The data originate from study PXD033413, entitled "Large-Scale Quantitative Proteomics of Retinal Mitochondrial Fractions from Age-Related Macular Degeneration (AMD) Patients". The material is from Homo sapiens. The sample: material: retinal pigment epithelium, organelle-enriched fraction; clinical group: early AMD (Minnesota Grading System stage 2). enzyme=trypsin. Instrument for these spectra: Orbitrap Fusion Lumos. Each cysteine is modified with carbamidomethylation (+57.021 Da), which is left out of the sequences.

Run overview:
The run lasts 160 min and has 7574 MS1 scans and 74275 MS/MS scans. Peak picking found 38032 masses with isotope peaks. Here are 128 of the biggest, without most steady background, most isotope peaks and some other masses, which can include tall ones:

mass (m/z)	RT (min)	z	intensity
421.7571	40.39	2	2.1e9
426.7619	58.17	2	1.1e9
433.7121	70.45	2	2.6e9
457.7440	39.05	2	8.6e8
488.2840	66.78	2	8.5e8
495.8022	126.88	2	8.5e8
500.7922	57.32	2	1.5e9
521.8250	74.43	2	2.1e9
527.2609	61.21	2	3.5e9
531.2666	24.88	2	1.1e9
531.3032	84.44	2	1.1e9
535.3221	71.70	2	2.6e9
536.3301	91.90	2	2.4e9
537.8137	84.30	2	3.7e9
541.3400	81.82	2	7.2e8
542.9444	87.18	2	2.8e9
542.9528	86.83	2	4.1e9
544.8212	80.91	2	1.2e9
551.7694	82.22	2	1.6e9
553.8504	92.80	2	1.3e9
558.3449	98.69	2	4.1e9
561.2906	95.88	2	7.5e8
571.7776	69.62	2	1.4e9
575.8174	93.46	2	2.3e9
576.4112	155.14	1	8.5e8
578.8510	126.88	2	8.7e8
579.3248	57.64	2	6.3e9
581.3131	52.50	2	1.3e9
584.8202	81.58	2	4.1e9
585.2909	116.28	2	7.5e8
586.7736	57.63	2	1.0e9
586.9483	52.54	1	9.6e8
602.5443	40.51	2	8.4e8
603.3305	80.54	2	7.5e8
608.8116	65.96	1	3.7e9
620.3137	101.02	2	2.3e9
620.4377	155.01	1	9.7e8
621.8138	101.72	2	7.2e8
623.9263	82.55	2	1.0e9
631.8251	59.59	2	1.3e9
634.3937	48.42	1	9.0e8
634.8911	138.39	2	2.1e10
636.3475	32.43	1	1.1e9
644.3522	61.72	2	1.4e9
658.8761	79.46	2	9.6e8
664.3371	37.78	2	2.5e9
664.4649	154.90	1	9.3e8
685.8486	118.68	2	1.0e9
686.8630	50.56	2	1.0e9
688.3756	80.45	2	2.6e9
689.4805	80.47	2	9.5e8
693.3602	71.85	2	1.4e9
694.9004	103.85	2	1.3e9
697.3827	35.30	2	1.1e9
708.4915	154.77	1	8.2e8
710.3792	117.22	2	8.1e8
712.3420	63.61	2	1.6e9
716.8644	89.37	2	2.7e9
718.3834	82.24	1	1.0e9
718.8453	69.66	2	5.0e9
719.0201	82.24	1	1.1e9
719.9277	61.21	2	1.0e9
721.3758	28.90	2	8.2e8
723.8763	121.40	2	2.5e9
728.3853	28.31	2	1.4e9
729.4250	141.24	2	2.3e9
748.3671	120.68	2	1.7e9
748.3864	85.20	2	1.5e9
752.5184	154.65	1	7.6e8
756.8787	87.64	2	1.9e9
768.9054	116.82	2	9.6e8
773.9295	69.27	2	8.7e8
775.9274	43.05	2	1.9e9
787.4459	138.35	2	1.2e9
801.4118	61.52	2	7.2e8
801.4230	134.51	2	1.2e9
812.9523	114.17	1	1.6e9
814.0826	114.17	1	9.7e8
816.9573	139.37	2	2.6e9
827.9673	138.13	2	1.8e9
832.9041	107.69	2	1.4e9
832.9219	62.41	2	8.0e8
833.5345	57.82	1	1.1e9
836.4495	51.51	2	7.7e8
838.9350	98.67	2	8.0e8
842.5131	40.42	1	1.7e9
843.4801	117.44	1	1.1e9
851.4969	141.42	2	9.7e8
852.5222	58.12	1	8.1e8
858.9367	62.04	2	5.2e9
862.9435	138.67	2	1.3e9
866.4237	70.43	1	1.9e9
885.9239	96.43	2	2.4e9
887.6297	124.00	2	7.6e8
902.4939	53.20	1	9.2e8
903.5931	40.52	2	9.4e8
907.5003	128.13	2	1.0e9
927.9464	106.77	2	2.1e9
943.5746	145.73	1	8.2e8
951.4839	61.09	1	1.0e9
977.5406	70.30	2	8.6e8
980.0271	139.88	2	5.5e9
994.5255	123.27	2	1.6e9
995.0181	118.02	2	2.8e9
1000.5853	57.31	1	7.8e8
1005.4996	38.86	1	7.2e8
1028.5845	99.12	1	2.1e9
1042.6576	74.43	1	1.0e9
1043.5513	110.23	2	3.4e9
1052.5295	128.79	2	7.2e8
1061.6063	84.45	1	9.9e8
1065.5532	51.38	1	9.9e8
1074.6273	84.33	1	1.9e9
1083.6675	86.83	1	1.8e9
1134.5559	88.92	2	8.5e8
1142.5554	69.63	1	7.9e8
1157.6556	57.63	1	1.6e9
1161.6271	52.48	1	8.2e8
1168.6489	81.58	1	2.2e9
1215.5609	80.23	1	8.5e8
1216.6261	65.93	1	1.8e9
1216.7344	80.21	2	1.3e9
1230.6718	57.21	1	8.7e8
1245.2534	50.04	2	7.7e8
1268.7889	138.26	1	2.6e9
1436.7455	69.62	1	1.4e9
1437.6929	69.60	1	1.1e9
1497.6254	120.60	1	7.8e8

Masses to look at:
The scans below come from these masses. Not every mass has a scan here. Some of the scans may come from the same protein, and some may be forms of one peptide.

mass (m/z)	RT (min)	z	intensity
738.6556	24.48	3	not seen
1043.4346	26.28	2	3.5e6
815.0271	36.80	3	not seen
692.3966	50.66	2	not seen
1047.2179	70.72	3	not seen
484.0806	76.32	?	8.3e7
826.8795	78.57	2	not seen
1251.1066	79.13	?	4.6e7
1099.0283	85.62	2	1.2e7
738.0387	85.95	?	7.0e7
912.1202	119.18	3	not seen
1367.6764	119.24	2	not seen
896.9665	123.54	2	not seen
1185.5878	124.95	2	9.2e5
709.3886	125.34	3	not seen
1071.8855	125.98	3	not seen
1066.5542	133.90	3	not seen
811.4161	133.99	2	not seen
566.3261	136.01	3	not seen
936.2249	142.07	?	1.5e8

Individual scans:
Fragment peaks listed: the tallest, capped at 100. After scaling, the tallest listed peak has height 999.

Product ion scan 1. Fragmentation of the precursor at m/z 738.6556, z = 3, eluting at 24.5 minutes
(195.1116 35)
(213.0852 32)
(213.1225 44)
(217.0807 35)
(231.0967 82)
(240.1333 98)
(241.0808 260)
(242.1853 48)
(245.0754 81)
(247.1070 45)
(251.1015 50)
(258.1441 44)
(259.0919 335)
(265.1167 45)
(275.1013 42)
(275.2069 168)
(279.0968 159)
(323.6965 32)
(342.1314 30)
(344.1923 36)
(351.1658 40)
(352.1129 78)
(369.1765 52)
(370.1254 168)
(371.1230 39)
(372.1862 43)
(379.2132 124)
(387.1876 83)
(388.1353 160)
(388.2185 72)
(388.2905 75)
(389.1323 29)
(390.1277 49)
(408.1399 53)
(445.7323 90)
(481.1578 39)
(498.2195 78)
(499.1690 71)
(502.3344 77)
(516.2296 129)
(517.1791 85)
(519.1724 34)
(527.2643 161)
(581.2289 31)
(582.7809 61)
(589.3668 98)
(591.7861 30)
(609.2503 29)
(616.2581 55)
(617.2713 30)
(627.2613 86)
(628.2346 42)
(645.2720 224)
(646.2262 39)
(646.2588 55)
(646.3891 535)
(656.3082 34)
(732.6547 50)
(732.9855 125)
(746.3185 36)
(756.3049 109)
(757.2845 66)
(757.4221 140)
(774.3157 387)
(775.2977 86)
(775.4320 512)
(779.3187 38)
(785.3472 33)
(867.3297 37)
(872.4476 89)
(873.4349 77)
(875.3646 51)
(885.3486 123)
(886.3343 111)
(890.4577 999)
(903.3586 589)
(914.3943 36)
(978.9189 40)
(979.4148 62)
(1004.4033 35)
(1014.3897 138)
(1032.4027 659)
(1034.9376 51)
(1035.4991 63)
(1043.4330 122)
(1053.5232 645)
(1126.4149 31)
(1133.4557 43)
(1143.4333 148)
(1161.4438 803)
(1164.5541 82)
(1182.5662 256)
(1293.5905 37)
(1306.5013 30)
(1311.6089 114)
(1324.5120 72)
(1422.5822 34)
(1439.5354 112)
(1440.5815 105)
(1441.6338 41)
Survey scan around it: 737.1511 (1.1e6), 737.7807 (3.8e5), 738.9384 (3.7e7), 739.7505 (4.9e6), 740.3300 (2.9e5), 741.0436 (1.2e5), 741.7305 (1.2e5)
Interpretation: KEEEEEEEEYDEGSNLKK - 0.99
Annotation: y2 (275.21), y3 (388.29), y4 (502.33), y5 (589.37), y6 (646.39), y6++ (323.70), y7 (775.43), y7++ (388.22), y8 (890.46), y8++ (445.73), y9 (1053.52), y9++ (527.26), y10 (1182.57), y10++ (591.79), y11 (1311.61), y11++ (656.31), y13++ (785.35), y15++ (914.39), y16++ (978.92), y17++ (1043.43), b2 (258.14), b3 (387.19), b4 (516.23), b5 (645.27), b6 (774.32), b7 (903.36), b8 (1032.40), b9 (1161.44), b9++ (581.23), b10 (1324.51), b11 (1439.54), y7-H2O (757.42), y7-H2O++ (379.21), y8-H2O (872.45), y8-NH3 (873.43), y10-H2O (1164.55), y10-H2O++ (582.78), y11-H2O (1293.59), b2-H2O (240.13), b3-H2O (369.18), b4-H2O (498.22), b5-H2O (627.26), b6-H2O (756.30), b6-NH3 (757.28), b7-H2O (885.35), b7-NH3 (886.33), b8-H2O (1014.39), b9-H2O (1143.43), b10-H2O (1306.50), a6 (746.32), a7 (875.36), a8 (1004.40), a9 (1133.46), p-H2O+++ (732.65), p-NH3+++ (732.99), internal DE-CO (217.08), internal EE-CO (231.10), internal EE-H2O (241.08), internal LK (242.19), internal DE (245.08), internal YD-CO (251.10), internal EE (259.09), internal YD (279.10), internal EEE-H2O (370.13), internal GSNL (372.19), internal EEE (388.14), internal DEGS (389.13), internal EYD-H2O (390.13), internal EYD (408.14), internal EEEE (517.18), y16++ iso1 (979.41)

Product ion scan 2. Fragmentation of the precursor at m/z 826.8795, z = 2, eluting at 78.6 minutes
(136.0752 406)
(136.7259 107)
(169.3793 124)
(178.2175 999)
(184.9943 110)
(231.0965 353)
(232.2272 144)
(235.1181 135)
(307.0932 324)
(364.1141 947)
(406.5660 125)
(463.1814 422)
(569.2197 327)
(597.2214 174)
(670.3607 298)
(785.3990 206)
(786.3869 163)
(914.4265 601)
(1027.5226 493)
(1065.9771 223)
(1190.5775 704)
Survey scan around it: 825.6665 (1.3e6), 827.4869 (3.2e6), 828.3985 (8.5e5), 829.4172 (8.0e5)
Interpretation: [Formyl]-DYGVYLEDSGHTLR - 0.80
Annotation: y6 (670.36), y7 (785.40), y8 (914.43), y9 (1027.52), y10 (1190.58), b2 (307.09), b3 (364.11), b4 (463.18), Y immonium (136.08)

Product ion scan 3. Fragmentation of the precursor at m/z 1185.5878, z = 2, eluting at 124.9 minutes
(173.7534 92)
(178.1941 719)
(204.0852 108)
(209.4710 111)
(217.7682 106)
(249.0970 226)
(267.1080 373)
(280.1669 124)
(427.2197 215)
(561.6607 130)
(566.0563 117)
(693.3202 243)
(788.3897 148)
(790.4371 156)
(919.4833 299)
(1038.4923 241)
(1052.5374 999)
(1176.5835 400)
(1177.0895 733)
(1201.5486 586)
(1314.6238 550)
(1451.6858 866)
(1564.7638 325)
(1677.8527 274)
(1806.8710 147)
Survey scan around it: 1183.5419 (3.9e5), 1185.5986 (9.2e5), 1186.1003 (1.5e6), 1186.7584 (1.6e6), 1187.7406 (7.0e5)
Interpretation: EHPSLELLHLYFNELSSEGR - 0.90
Annotation: y9 (1038.49), y10 (1201.55), y11 (1314.62), y12 (1451.69), y13 (1564.76), y14 (1677.85), y15 (1806.87), y18++ (1052.54), b2 (267.11), b6 (693.32), b8 (919.48), b2-H2O (249.10), b7-H2O (788.39), p-H2O++ (1176.58), p-NH3++ (1177.09), internal PSLE (427.22)

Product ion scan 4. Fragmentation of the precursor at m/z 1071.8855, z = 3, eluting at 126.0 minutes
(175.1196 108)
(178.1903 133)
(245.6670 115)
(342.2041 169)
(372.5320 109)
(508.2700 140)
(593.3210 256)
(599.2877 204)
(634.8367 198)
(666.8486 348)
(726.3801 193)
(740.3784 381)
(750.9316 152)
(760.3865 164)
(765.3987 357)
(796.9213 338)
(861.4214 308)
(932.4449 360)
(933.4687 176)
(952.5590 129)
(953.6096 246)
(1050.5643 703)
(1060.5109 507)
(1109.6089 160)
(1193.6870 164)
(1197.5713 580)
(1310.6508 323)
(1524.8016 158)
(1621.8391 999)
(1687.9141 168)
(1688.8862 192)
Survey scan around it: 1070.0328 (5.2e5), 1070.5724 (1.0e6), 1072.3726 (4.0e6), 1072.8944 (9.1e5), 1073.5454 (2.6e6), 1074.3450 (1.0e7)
Interpretation: GRPEPLDLHLGM[Oxidation]FLPTLLHQATAEQQER - 0.90
Annotation: y1 (175.12), y7 (861.42), y8 (932.44), y9 (1060.51), y10 (1197.57), y10++ (599.29), y11 (1310.65), y13 (1524.80), y14 (1621.84), b7 (765.40), b9++ (508.27), b11++ (593.32), b12++ (666.85), b13++ (740.38), b14++ (796.92), p-CH4SO+++ (1050.56), internal LDL (342.20)

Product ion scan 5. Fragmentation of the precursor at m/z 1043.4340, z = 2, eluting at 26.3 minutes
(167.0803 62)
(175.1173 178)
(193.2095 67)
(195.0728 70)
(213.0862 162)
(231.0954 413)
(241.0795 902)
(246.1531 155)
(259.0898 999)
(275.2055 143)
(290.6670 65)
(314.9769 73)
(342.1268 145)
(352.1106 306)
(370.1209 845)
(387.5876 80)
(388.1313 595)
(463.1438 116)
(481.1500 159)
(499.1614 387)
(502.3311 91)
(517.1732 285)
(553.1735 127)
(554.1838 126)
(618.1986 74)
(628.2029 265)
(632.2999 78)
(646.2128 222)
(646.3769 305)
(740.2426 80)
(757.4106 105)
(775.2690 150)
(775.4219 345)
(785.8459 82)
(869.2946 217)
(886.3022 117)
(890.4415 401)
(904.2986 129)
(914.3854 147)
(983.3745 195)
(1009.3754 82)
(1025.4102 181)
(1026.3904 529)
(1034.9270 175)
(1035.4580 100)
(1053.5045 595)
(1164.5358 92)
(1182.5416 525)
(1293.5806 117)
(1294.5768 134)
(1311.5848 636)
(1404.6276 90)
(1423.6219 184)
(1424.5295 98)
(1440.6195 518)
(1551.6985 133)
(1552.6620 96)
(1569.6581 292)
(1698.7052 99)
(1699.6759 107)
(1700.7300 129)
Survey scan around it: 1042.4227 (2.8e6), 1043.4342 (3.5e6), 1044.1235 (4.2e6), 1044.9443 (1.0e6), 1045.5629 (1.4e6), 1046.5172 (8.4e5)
Against scan 1, the neutral mass is about 128.09 Da lighter. Recurring here: scan 1's y4, y6, y7, y8, y9, y10, y11 and y15++. Moved by the same mass: scan 1's b3 to 259.09 (b2 here), b4 to 388.13 (b3 here), b5 to 517.17 (b4 here), b6 to 646.21 (b5 here), b7 to 775.27 (b6 here).
Interpretation: EEEEEEEEYDEGSNLKK - 0.99
Annotation: y2 (275.21), y4 (502.33), y6 (646.38), y7 (775.42), y8 (890.44), y9 (1053.50), y10 (1182.54), y11 (1311.58), y12 (1440.62), y13 (1569.66), y14 (1698.71), y15++ (914.39), b2 (259.09), b3 (388.13), b4 (517.17), b5 (646.21), b6 (775.27), b7 (904.30), y7-H2O (757.41), y10-H2O (1164.54), y11-H2O (1293.58), y11-NH3 (1294.58), y12-NH3 (1423.62), y13-H2O (1551.70), y13-NH3 (1552.66), b2-H2O (241.08), b3-H2O (370.12), b4-H2O (499.16), b5-H2O (628.20), b7-H2O (886.30), a2 (231.10), p-NH3++ (1034.93)

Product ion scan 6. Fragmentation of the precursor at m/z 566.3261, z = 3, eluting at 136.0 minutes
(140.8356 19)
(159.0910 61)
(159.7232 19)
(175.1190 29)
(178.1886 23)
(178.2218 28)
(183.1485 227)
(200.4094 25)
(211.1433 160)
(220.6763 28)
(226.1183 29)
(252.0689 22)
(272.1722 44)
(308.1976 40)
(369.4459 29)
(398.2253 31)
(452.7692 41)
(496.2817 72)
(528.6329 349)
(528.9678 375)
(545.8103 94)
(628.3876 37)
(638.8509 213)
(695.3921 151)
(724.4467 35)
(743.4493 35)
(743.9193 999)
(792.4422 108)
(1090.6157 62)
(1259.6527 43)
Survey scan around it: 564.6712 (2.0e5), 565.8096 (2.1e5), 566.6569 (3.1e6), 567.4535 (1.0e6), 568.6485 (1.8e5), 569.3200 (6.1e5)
Interpretation: LPPLWWYIVTRPR - 0.99
Annotation: y1 (175.12), y2 (272.17), y5 (628.39), y7++ (452.77), y8 (1090.62), y8++ (545.81), y9++ (638.85), y10++ (695.39), y11++ (743.92), y11+++ (496.28), y12++ (792.44), y12+++ (528.63), b2 (211.14), b3 (308.20), y6-NH3 (724.45), a2 (183.15), W immonium (159.09), y12+++ iso1 (528.97)

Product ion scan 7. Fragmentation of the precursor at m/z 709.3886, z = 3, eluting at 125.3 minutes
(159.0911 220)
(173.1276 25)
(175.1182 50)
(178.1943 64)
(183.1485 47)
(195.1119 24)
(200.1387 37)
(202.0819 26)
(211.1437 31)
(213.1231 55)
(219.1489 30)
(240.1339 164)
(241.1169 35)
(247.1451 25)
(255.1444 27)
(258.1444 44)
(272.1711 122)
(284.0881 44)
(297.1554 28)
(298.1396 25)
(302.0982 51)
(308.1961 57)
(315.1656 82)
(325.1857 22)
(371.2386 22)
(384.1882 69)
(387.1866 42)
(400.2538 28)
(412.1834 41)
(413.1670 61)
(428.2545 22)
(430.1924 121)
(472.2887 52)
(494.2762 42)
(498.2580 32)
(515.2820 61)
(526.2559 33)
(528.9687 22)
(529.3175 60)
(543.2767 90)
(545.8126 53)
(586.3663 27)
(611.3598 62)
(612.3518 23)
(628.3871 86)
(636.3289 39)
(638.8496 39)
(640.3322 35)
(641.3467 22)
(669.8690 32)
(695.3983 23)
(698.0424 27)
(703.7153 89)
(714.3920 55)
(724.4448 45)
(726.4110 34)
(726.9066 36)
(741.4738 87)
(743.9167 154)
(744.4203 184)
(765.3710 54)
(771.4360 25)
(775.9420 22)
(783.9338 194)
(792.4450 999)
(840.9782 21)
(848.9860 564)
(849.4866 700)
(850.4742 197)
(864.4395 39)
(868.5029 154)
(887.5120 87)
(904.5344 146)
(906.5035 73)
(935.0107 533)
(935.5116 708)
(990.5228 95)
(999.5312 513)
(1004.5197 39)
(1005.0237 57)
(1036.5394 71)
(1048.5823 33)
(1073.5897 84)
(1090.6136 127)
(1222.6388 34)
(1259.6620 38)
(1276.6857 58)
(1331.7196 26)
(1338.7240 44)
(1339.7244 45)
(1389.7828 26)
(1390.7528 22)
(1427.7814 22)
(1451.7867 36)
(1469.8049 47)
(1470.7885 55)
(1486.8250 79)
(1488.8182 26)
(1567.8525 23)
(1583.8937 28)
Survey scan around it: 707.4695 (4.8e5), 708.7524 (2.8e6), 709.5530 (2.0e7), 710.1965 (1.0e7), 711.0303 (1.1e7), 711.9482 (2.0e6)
Compared with scan 6, the neutral mass is about 429.19 Da heavier. Recurring here: scan 6's y2, y5, y8, y8++, y9++, y10++, y11++ and y12++. Shifted by that mass: scan 6's b2 to 640.33 (b6 here).
Interpretation: KEGDLPPLWWYIVTRPR - 0.99
Annotation: y1 (175.12), y2 (272.17), y4 (529.32), y5 (628.39), y6 (741.47), y6++ (371.24), y7 (904.53), y8 (1090.61), y8++ (545.81), y9 (1276.69), y9++ (638.85), y10 (1389.78), y10++ (695.40), y11 (1486.83), y11++ (743.92), y12 (1583.89), y12++ (792.45), y13++ (848.99), y14++ (906.50), y15++ (935.01), y16++ (999.53), b2 (258.14), b3 (315.17), b4 (430.19), b5 (543.28), b6 (640.33), b8 (850.47), b9 (1036.54), b10 (1222.64), y2-NH3 (255.14), y5-NH3 (611.36), y6-NH3 (724.44), y7-NH3 (887.51), y8-NH3 (1073.59), y9-NH3 (1259.66), y11-NH3 (1469.80), y12-NH3++ (783.93), y16-H2O++ (990.52), b2-H2O (240.13), b2-NH3 (241.12), b3-H2O (297.16), b3-NH3 (298.14), b4-H2O (412.18), b4-NH3 (413.17), b5-NH3 (526.26), a5 (515.28), p-NH3+++ (703.72), internal LP-CO (183.15), internal PP (195.11), internal LP (211.14), internal EGD-H2O (284.09), internal EGD (302.10), internal LPP (308.20), internal PPLW (494.28), W immonium (159.09), y11++ iso1 (744.42), y13++ iso1 (849.49), y15++ iso1 (935.51)

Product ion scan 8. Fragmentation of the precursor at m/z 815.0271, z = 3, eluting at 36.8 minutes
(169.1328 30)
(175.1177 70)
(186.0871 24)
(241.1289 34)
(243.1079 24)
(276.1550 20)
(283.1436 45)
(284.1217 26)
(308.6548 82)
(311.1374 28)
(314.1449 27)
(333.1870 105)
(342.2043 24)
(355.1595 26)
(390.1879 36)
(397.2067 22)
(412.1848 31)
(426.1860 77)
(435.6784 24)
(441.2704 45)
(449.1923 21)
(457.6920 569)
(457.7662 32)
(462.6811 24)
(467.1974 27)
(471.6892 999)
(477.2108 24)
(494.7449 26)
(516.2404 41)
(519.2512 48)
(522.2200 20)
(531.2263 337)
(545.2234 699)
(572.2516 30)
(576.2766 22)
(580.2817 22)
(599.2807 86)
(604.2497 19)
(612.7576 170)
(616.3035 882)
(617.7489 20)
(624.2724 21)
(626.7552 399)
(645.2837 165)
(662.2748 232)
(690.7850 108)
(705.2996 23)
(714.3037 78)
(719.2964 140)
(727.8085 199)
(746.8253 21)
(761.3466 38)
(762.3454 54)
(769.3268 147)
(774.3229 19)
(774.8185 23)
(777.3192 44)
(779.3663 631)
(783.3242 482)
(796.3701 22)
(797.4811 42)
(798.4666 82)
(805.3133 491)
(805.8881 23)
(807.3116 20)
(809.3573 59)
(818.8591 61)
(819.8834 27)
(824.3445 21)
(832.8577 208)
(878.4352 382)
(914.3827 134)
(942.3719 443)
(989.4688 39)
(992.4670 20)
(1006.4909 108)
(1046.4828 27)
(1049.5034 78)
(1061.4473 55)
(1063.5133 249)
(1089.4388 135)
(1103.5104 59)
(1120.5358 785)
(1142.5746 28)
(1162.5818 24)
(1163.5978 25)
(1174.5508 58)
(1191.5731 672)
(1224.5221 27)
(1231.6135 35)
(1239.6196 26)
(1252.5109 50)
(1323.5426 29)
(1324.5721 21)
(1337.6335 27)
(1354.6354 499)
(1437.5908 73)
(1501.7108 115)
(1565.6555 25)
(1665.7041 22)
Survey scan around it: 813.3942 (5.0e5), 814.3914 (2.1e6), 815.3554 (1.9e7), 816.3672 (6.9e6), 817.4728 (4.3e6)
Interpretation: TREEECHFYAGGQVYPGEASR - 0.99
Annotation: y1 (175.12), y3 (333.19), y5 (519.25), y6 (616.30), y6++ (308.65), y7 (779.37), y7++ (390.19), y8 (878.44), y9 (1006.49), y10 (1063.51), y11 (1120.54), y12 (1191.57), y13 (1354.64), y14 (1501.71), y15++ (819.88), b4 (516.24), b5 (645.28), b6 (805.31), b7 (942.37), b7++ (471.69), b8 (1089.44), b8++ (545.22), b9 (1252.51), b9++ (626.76), b10 (1323.54), b10++ (662.27), b11++ (690.79), b12 (1437.59), b12++ (719.30), b13++ (783.32), b14++ (832.86), b15++ (914.38), y6-NH3 (599.28), y7-NH3 (762.35), y9-NH3 (989.47), y9-H2O++ (494.74), y10-NH3 (1046.48), y11-NH3 (1103.51), y12-NH3 (1174.55), b2-NH3 (241.13), b7-H2O++ (462.68), b9-H2O++ (617.75), b13-H2O++ (774.32), b13-NH3++ (774.82), b14-NH3++ (824.34), a6 (777.32), a8 (1061.45), p-NH3+++ (809.36), internal GQ (186.09), internal GGQ (243.11), internal FY-CO (283.14), internal PGE (284.12), internal FY (311.14), internal AGGQ (314.14), internal PGEA (355.16)

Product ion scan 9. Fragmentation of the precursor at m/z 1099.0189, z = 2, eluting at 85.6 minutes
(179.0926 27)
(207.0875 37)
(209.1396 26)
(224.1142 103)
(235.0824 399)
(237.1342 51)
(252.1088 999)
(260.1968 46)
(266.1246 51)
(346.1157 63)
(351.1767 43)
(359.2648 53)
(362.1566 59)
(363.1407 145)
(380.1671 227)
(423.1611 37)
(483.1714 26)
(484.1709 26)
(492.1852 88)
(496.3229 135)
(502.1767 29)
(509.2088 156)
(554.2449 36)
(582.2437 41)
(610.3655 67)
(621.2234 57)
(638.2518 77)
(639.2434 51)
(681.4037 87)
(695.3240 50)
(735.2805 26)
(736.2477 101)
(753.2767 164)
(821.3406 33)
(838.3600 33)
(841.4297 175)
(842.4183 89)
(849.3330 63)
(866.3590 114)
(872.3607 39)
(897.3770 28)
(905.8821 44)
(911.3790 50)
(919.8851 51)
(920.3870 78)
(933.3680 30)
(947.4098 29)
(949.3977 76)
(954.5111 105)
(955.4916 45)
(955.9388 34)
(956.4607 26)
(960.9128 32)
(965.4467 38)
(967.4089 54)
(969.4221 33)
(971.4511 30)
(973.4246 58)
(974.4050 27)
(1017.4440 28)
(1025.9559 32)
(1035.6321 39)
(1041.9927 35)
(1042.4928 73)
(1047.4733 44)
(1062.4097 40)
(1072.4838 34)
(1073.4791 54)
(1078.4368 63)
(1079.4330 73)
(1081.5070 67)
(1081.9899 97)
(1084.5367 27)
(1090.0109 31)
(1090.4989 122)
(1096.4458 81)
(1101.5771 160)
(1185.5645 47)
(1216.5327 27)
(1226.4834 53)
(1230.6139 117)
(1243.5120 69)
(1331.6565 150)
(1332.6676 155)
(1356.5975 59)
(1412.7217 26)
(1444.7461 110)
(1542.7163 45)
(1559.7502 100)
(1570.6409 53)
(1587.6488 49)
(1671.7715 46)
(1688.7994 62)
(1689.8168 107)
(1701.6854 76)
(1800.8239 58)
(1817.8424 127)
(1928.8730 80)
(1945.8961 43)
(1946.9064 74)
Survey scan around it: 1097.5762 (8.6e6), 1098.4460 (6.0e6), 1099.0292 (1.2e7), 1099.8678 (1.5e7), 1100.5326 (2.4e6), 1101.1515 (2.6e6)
Interpretation: NHQEEDLTEFLCANHVLK - 0.99
Annotation: y2 (260.20), y3 (359.26), y4 (496.32), y5 (610.37), y6 (681.40), y7 (841.43), y8 (954.51), y9 (1101.58), y10 (1230.61), y11 (1331.66), y12 (1444.75), y13 (1559.75), y14 (1688.80), y15 (1817.84), y16 (1945.90), y17++ (1041.99), b2 (252.11), b3 (380.17), b4 (509.21), b5 (638.25), b6 (753.28), b7 (866.36), b8 (967.41), b9 (1096.45), b10 (1243.51), b11 (1356.60), b13 (1587.65), b14 (1701.69), b15++ (919.89), b16++ (969.42), b17++ (1025.96), y9-NH3 (1084.54), y14-NH3 (1671.77), y15-NH3 (1800.82), y16-NH3 (1928.87), b2-NH3 (235.08), b3-H2O (362.16), b3-NH3 (363.14), b4-NH3 (492.19), b5-NH3 (621.22), b6-H2O (735.28), b6-NH3 (736.25), b7-NH3 (849.33), b8-H2O (949.40), b9-H2O (1078.44), b9-NH3 (1079.43), b10-NH3 (1226.48), b13-NH3 (1570.64), b15-NH3++ (911.38), b16-NH3++ (960.91), b17-NH3++ (1017.44), a2 (224.11), a7 (838.36), p-H2O++ (1090.01), p-NH3++ (1090.50), internal HV-CO (209.14), internal HV (237.13), internal HQ (266.12), internal CAN (346.12), internal NHV (351.18), internal CANH (483.17), internal QEED (502.18), b15++ iso1 (920.39), y17++ iso1 (1042.49), y11 iso1 (1332.67), y14 iso1 (1689.82), y16 iso1 (1946.91)

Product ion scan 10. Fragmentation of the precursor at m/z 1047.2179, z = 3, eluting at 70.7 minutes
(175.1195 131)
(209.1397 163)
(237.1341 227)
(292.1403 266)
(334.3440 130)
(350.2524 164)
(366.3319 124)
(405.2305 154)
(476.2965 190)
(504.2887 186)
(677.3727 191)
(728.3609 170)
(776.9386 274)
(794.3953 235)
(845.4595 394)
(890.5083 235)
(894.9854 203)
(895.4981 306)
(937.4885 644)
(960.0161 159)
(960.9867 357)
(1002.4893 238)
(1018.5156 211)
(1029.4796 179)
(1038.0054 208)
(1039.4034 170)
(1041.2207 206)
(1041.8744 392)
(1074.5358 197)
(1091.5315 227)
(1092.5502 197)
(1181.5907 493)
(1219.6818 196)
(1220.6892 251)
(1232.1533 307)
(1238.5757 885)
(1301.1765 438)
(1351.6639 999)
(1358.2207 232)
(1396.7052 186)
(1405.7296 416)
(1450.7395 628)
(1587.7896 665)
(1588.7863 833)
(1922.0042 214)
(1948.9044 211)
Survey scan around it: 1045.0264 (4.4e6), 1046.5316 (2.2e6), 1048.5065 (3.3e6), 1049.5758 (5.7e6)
Interpretation: NSKPIHTTILNPHVHVIGEDAACIAYIR - 0.90
Annotation: y1 (175.12), y8 (937.49), y11 (1238.58), y12 (1351.66), y13 (1450.74), y14 (1587.79), y14++ (794.40), y17++ (960.99), y19++ (1074.54), y22++ (1232.15), y25++ (1405.73), b6 (677.37), b11 (1219.68), b14++ (776.94), b15++ (845.46), b16++ (894.99), y4-H2O (504.29), b24-NH3++ (1301.18), p-H2O+++ (1041.22), internal HV-CO (209.14), internal HV (237.13), internal KPIH (476.30), b11 iso1 (1220.69), y14 iso1 (1588.79)

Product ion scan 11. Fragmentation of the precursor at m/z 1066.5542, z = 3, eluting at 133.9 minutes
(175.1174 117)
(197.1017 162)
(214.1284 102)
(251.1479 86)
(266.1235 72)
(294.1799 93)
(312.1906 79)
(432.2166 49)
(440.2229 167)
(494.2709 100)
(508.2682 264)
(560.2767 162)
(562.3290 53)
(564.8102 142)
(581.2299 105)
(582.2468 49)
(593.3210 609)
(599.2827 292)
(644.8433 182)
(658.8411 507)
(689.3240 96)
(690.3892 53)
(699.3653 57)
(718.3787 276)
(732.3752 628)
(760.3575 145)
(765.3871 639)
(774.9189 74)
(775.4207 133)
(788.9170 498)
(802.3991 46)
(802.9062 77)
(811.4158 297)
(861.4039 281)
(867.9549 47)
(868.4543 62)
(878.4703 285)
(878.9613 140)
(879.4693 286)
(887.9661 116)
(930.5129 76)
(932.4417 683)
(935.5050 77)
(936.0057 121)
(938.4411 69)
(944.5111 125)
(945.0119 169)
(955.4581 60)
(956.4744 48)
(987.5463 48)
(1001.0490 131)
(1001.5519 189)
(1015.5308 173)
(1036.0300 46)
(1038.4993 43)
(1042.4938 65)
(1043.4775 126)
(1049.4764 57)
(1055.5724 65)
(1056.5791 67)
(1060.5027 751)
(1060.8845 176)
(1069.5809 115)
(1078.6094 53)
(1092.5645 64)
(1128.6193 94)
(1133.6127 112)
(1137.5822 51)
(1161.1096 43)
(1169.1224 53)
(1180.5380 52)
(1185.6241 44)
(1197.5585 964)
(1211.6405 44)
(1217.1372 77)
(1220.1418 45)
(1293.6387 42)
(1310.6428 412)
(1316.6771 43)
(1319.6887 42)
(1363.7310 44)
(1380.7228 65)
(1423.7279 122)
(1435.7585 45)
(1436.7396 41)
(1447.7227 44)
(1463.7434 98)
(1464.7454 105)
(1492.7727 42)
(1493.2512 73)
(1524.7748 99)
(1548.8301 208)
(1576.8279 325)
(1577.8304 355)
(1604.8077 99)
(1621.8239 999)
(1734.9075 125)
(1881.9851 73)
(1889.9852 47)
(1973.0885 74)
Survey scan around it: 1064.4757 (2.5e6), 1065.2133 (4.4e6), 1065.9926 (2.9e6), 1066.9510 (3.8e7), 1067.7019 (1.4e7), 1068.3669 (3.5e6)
Against scan 4, this peptide measures about 15.99 Da lighter. The peaks in common include that scan's y7, y8, y9, y10, y10++, y11, y13 and y14. Shifted by that mass, divided by the ion's charge: scan 4's b12++ to 658.84, b13++ to 732.38, b14++ to 788.92.
Interpretation: GRPEPLDLHLGMFLPTLLHQATAEQQER - 0.99
Annotation: y1 (175.12), y3 (432.22), y4 (560.28), y5 (689.32), y6 (760.36), y7 (861.40), y8 (932.44), y9 (1060.50), y10 (1197.56), y10++ (599.28), y11 (1310.64), y12 (1423.73), y13 (1524.77), y14 (1621.82), y14++ (811.42), y15 (1734.91), y15++ (867.95), y16 (1881.99), y21++ (1217.14), y26++ (1492.77), b2 (214.13), b4 (440.22), b7 (765.39), b8 (878.47), b9 (1015.53), b9++ (508.27), b10 (1128.62), b10++ (564.81), b11 (1185.62), b11++ (593.32), b12 (1316.68), b12++ (658.84), b13 (1463.74), b13++ (732.38), b14 (1576.83), b14++ (788.92), b16++ (887.97), b17++ (944.51), b18++ (1001.05), b19++ (1069.58), b20++ (1133.61), b21++ (1169.12), b24++ (1319.69), y9-H2O (1042.49), y9-NH3 (1043.48), y10-NH3 (1180.54), y14-NH3 (1604.81), y14-NH3++ (802.91), b2-NH3 (197.10), b16-H2O++ (878.96), b17-H2O++ (935.51), a14 (1548.83), p-NH3+++ (1060.88), internal LH (251.15), internal HQ (266.12), internal LPT-H2O (294.18), internal LPT (312.19), internal PTLLHQ (690.39), y15++ iso1 (868.45), b16-H2O++ iso1 (879.47), b17-H2O++ iso1 (936.01), b17++ iso1 (945.01), b18++ iso1 (1001.55), b13 iso1 (1464.75), b14 iso1 (1577.83)

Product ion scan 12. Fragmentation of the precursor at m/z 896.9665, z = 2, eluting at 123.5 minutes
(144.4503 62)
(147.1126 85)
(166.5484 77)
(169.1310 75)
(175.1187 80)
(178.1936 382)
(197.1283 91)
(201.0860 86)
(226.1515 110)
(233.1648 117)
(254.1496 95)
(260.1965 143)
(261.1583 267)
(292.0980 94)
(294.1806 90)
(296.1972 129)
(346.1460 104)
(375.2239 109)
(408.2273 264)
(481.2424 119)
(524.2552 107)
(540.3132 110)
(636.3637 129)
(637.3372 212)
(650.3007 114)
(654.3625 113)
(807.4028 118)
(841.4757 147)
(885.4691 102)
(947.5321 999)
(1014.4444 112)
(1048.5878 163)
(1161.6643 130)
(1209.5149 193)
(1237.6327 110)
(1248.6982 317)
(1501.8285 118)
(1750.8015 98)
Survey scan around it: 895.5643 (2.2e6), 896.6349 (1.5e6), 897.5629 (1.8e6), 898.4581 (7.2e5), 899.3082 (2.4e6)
Interpretation: SGM[Oxidation]PGVSLTPPVFVFNK - 0.99
Annotation: y1 (147.11), y2 (261.16), y3 (408.23), y5 (654.36), y8 (947.53), y9 (1048.59), y10 (1161.66), y11 (1248.70), y14 (1501.83), b3 (292.10), y5-NH3 (637.34), b6-CH4SO (481.24), internal PV (197.13), internal PGV (254.15), internal PPV (294.18)

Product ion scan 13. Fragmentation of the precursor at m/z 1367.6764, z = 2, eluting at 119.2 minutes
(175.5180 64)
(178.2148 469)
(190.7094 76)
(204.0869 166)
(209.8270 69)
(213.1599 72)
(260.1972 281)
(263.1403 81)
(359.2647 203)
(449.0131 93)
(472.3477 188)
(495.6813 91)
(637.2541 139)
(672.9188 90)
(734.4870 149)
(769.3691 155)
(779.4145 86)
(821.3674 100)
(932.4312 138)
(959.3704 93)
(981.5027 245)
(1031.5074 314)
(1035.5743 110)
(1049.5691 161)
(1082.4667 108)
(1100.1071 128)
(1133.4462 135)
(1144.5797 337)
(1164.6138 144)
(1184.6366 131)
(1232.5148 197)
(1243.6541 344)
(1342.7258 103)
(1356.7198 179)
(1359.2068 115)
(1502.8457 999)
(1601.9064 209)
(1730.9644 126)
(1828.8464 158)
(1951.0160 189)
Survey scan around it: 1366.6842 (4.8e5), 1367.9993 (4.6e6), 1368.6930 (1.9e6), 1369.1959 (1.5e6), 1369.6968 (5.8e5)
Interpretation: YNEETFGYEVPIKEEGDYVLVLK - 0.99
Annotation: y2 (260.20), y3 (359.26), y4 (472.35), y6 (734.49), y9 (1035.57), y10 (1164.61), y13 (1502.85), y14 (1601.91), y15 (1730.96), y17 (1951.02), y18++ (1049.57), b5 (637.25), b9 (1133.45), b10 (1232.51), b15 (1828.85), b18++ (1082.47), internal VL (213.16), internal YV (263.14)

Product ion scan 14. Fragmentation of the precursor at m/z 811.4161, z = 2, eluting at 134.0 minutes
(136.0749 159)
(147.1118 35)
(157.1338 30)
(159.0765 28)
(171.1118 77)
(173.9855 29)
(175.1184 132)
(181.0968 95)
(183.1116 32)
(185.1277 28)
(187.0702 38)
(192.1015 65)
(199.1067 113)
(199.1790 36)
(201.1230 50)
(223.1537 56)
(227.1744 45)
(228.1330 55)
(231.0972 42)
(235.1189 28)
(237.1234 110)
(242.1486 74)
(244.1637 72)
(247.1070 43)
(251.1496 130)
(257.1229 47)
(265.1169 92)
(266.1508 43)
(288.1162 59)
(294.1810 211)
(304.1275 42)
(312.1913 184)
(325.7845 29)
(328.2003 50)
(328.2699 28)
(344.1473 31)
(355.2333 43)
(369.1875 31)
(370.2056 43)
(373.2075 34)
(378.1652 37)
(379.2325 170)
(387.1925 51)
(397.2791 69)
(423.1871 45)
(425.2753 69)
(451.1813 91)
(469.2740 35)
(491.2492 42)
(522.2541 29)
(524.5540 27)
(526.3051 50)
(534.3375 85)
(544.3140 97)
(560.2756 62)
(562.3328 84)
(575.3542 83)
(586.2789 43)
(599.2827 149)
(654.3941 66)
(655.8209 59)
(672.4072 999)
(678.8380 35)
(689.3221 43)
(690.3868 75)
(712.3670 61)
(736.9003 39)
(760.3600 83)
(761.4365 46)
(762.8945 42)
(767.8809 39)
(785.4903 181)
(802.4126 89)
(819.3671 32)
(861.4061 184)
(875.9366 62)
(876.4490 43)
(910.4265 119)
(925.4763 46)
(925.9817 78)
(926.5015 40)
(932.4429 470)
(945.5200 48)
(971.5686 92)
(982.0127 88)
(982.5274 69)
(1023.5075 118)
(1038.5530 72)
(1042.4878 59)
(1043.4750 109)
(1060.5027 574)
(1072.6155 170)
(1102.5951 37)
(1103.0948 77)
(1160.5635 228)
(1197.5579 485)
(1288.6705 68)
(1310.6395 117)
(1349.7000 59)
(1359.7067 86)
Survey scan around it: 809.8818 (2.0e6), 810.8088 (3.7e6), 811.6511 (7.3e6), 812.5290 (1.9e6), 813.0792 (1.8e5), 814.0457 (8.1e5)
Compared with scan 11, the neutral mass is about 1575.82 Da lighter. Recurring here: that scan's y5, y6, y7, y8, y9, y10, y10++ and y11.
Interpretation: PTLLHQATAEQQER - 0.99
Annotation: y1 (175.12), y4 (560.28), y5 (689.32), y6 (760.36), y7 (861.41), y8 (932.44), y9 (1060.50), y10 (1197.56), y10++ (599.28), y11 (1310.64), y11++ (655.82), y12++ (712.37), y13++ (762.89), b2 (199.11), b3 (312.19), b4 (425.28), b5 (562.33), b6 (690.39), b7 (761.44), y9-H2O (1042.49), y9-NH3 (1043.48), b2-H2O (181.10), b3-H2O (294.18), a2 (171.11), a4 (397.28), a5 (534.34), p-H2O++ (802.41), internal LL-CO (199.18), internal LH-CO (223.15), internal LL (227.17), internal LH (251.15), internal QQ (257.12)

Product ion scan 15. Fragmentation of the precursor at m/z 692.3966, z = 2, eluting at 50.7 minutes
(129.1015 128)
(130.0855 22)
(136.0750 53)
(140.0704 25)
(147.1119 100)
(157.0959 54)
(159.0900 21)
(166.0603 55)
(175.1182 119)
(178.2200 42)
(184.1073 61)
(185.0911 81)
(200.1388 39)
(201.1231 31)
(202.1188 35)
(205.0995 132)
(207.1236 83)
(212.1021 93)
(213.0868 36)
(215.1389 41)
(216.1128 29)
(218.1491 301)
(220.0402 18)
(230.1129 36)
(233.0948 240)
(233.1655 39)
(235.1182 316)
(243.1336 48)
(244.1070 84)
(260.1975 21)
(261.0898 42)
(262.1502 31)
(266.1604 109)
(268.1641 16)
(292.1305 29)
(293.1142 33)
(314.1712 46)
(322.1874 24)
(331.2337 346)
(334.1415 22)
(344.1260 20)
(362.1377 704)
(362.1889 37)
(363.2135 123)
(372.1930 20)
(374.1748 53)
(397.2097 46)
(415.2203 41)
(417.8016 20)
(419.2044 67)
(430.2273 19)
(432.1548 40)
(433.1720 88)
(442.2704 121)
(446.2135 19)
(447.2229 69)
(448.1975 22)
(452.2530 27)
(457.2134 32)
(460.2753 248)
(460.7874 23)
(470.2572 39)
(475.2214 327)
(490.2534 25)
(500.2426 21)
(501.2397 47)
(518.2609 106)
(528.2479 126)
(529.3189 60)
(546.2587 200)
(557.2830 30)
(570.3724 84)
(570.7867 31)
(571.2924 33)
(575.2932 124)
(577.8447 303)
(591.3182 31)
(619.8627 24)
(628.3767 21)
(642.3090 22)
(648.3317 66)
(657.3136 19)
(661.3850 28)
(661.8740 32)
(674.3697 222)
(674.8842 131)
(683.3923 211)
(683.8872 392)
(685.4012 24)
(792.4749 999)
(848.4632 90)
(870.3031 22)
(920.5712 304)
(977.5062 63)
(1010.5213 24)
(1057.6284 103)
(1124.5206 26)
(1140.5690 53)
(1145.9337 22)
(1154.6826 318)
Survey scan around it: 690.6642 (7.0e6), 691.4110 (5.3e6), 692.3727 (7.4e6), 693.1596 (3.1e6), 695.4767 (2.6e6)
Interpretation: QTPHKPFLLFR - 0.99
Annotation: y1 (175.12), y2 (322.19), y6 (792.47), y7 (920.57), y7++ (460.79), y8 (1057.63), y8++ (529.32), y9 (1154.68), y9++ (577.84), b2 (230.11), b2-H2O (212.10), b2-NH3 (213.09), b4-H2O (446.21), b5-NH3 (575.29), a2 (202.12), p-H2O++ (683.39), p-NH3++ (683.89), internal PHK (363.21)

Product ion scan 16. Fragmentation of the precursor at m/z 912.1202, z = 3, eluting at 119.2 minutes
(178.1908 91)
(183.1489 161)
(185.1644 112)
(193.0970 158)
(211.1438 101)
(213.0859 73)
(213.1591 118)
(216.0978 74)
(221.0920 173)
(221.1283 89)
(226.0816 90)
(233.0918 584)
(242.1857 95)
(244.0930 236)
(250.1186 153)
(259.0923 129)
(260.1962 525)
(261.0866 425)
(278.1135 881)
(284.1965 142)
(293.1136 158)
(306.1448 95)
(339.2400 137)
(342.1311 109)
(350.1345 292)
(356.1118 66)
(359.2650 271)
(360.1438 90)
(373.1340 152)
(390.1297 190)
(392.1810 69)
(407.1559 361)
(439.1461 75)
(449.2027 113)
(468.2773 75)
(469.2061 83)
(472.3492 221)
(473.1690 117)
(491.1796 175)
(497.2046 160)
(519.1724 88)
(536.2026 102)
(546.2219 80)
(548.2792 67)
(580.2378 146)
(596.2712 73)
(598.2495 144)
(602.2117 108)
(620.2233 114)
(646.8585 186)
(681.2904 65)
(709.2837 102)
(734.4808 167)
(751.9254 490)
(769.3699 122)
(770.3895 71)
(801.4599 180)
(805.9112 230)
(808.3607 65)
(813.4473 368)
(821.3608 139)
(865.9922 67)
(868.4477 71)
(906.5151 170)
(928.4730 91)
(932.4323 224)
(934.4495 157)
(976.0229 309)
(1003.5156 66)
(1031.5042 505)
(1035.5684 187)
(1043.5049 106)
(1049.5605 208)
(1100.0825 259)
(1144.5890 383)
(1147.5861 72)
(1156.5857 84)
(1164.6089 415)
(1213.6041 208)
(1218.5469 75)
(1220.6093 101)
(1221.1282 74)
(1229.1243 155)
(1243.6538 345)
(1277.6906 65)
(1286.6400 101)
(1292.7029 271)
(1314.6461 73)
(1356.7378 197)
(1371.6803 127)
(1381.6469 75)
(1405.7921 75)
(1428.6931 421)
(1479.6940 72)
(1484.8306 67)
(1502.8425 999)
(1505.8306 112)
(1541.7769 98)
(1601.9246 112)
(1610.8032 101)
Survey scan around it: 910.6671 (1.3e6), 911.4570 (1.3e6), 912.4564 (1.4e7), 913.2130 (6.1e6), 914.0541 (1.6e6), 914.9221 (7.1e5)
The same neutral mass as scan 13, at another charge and at about the same time. The peaks in common include scan 13's y3, y4, y6, y9, y10, y13, y14 and y18++.
Interpretation: YNEETFGYEVPIKEEGDYVLVLK - 0.99
Annotation: y2 (260.20), y3 (359.27), y4 (472.35), y6 (734.48), y9 (1035.57), y10 (1164.61), y11 (1292.70), y11++ (646.86), y12 (1405.79), y13 (1502.84), y13++ (751.93), y14 (1601.92), y14++ (801.46), y17++ (976.02), y18++ (1049.56), y19++ (1100.08), y21++ (1229.12), b2 (278.11), b3 (407.16), b4 (536.20), y2-H2O (242.19), y10-NH3 (1147.59), y13-H2O (1484.83), y21-NH3++ (1220.61), b2-NH3 (261.09), b3-NH3 (390.13), b4-NH3 (519.17), b5-NH3 (620.22), a2 (250.12), internal PI-CO (183.15), internal VL-CO (185.16), internal GY-CO (193.10), internal PI (211.14), internal VL (213.16), internal NE-CO (216.10), internal GY (221.09), internal NE-H2O (226.08), internal NE (244.09), internal EE (259.09), internal YE (293.11), internal TFG (306.14), internal PIK (339.24), internal GYE (350.13), internal NEE (373.13), internal YEV (392.18), internal GYEV (449.20), internal TFGY (469.21), internal FGYE (497.20)

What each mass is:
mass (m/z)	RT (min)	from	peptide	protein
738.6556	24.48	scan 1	KEEEEEEEEYDEGSNLKK	MLEC
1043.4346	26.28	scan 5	EEEEEEEEYDEGSNLKK	MLEC
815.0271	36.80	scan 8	TREEECHFYAGGQVYPGEASR	PRDX4
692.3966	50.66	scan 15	QTPHKPFLLFR	SLC27A2
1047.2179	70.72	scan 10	NSKPIHTTILNPHVHVIGEDAACIAYIR	CAMK2B (or a close relative)
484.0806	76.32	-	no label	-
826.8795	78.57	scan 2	[Formyl]-DYGVYLEDSGHTLR (uncertain)	PRDX4, if the peptide is right
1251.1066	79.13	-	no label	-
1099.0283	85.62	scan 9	NHQEEDLTEFLCANHVLK	CNPY3
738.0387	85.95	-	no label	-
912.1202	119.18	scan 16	YNEETFGYEVPIKEEGDYVLVLK	MLEC
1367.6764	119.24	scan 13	YNEETFGYEVPIKEEGDYVLVLK	MLEC
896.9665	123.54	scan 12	SGM[Oxidation]PGVSLTPPVFVFNK	TMCC3
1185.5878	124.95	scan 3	EHPSLELLHLYFNELSSEGR	NLRX1
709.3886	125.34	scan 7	KEGDLPPLWWYIVTRPR	NDUFB9
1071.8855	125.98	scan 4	GRPEPLDLHLGM[Oxidation]FLPTLLHQATAEQQER	ACOX1 (or a close relative)
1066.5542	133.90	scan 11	GRPEPLDLHLGMFLPTLLHQATAEQQER	ACOX1 (or a close relative)
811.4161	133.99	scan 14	PTLLHQATAEQQER	ACOX1 (or a close relative)
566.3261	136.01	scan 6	LPPLWWYIVTRPR	NDUFB9
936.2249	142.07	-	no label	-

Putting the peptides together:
- Scans 1, 5, 13 and 16: 3 peptides of Malectin (MLEC, Q14165). These scans cover residues 104-126 and 230-247 of its 292 residues.
- Scans 4, 11 and 14: 2 peptides of Isoform 2 of Peroxisomal acyl-coenzyme A oxidase 1 (ACOX1, Q15067-2). These scans cover residues 95-122 of its 660 residues. Each could also come from a close relative.
- Scans 6 and 7: 2 peptides of NADH dehydrogenase [ubiquinone] 1 beta subcomplex subunit 9 (NDUFB9, Q9Y6M9). These scans cover residues 159-175 of its 179 residues.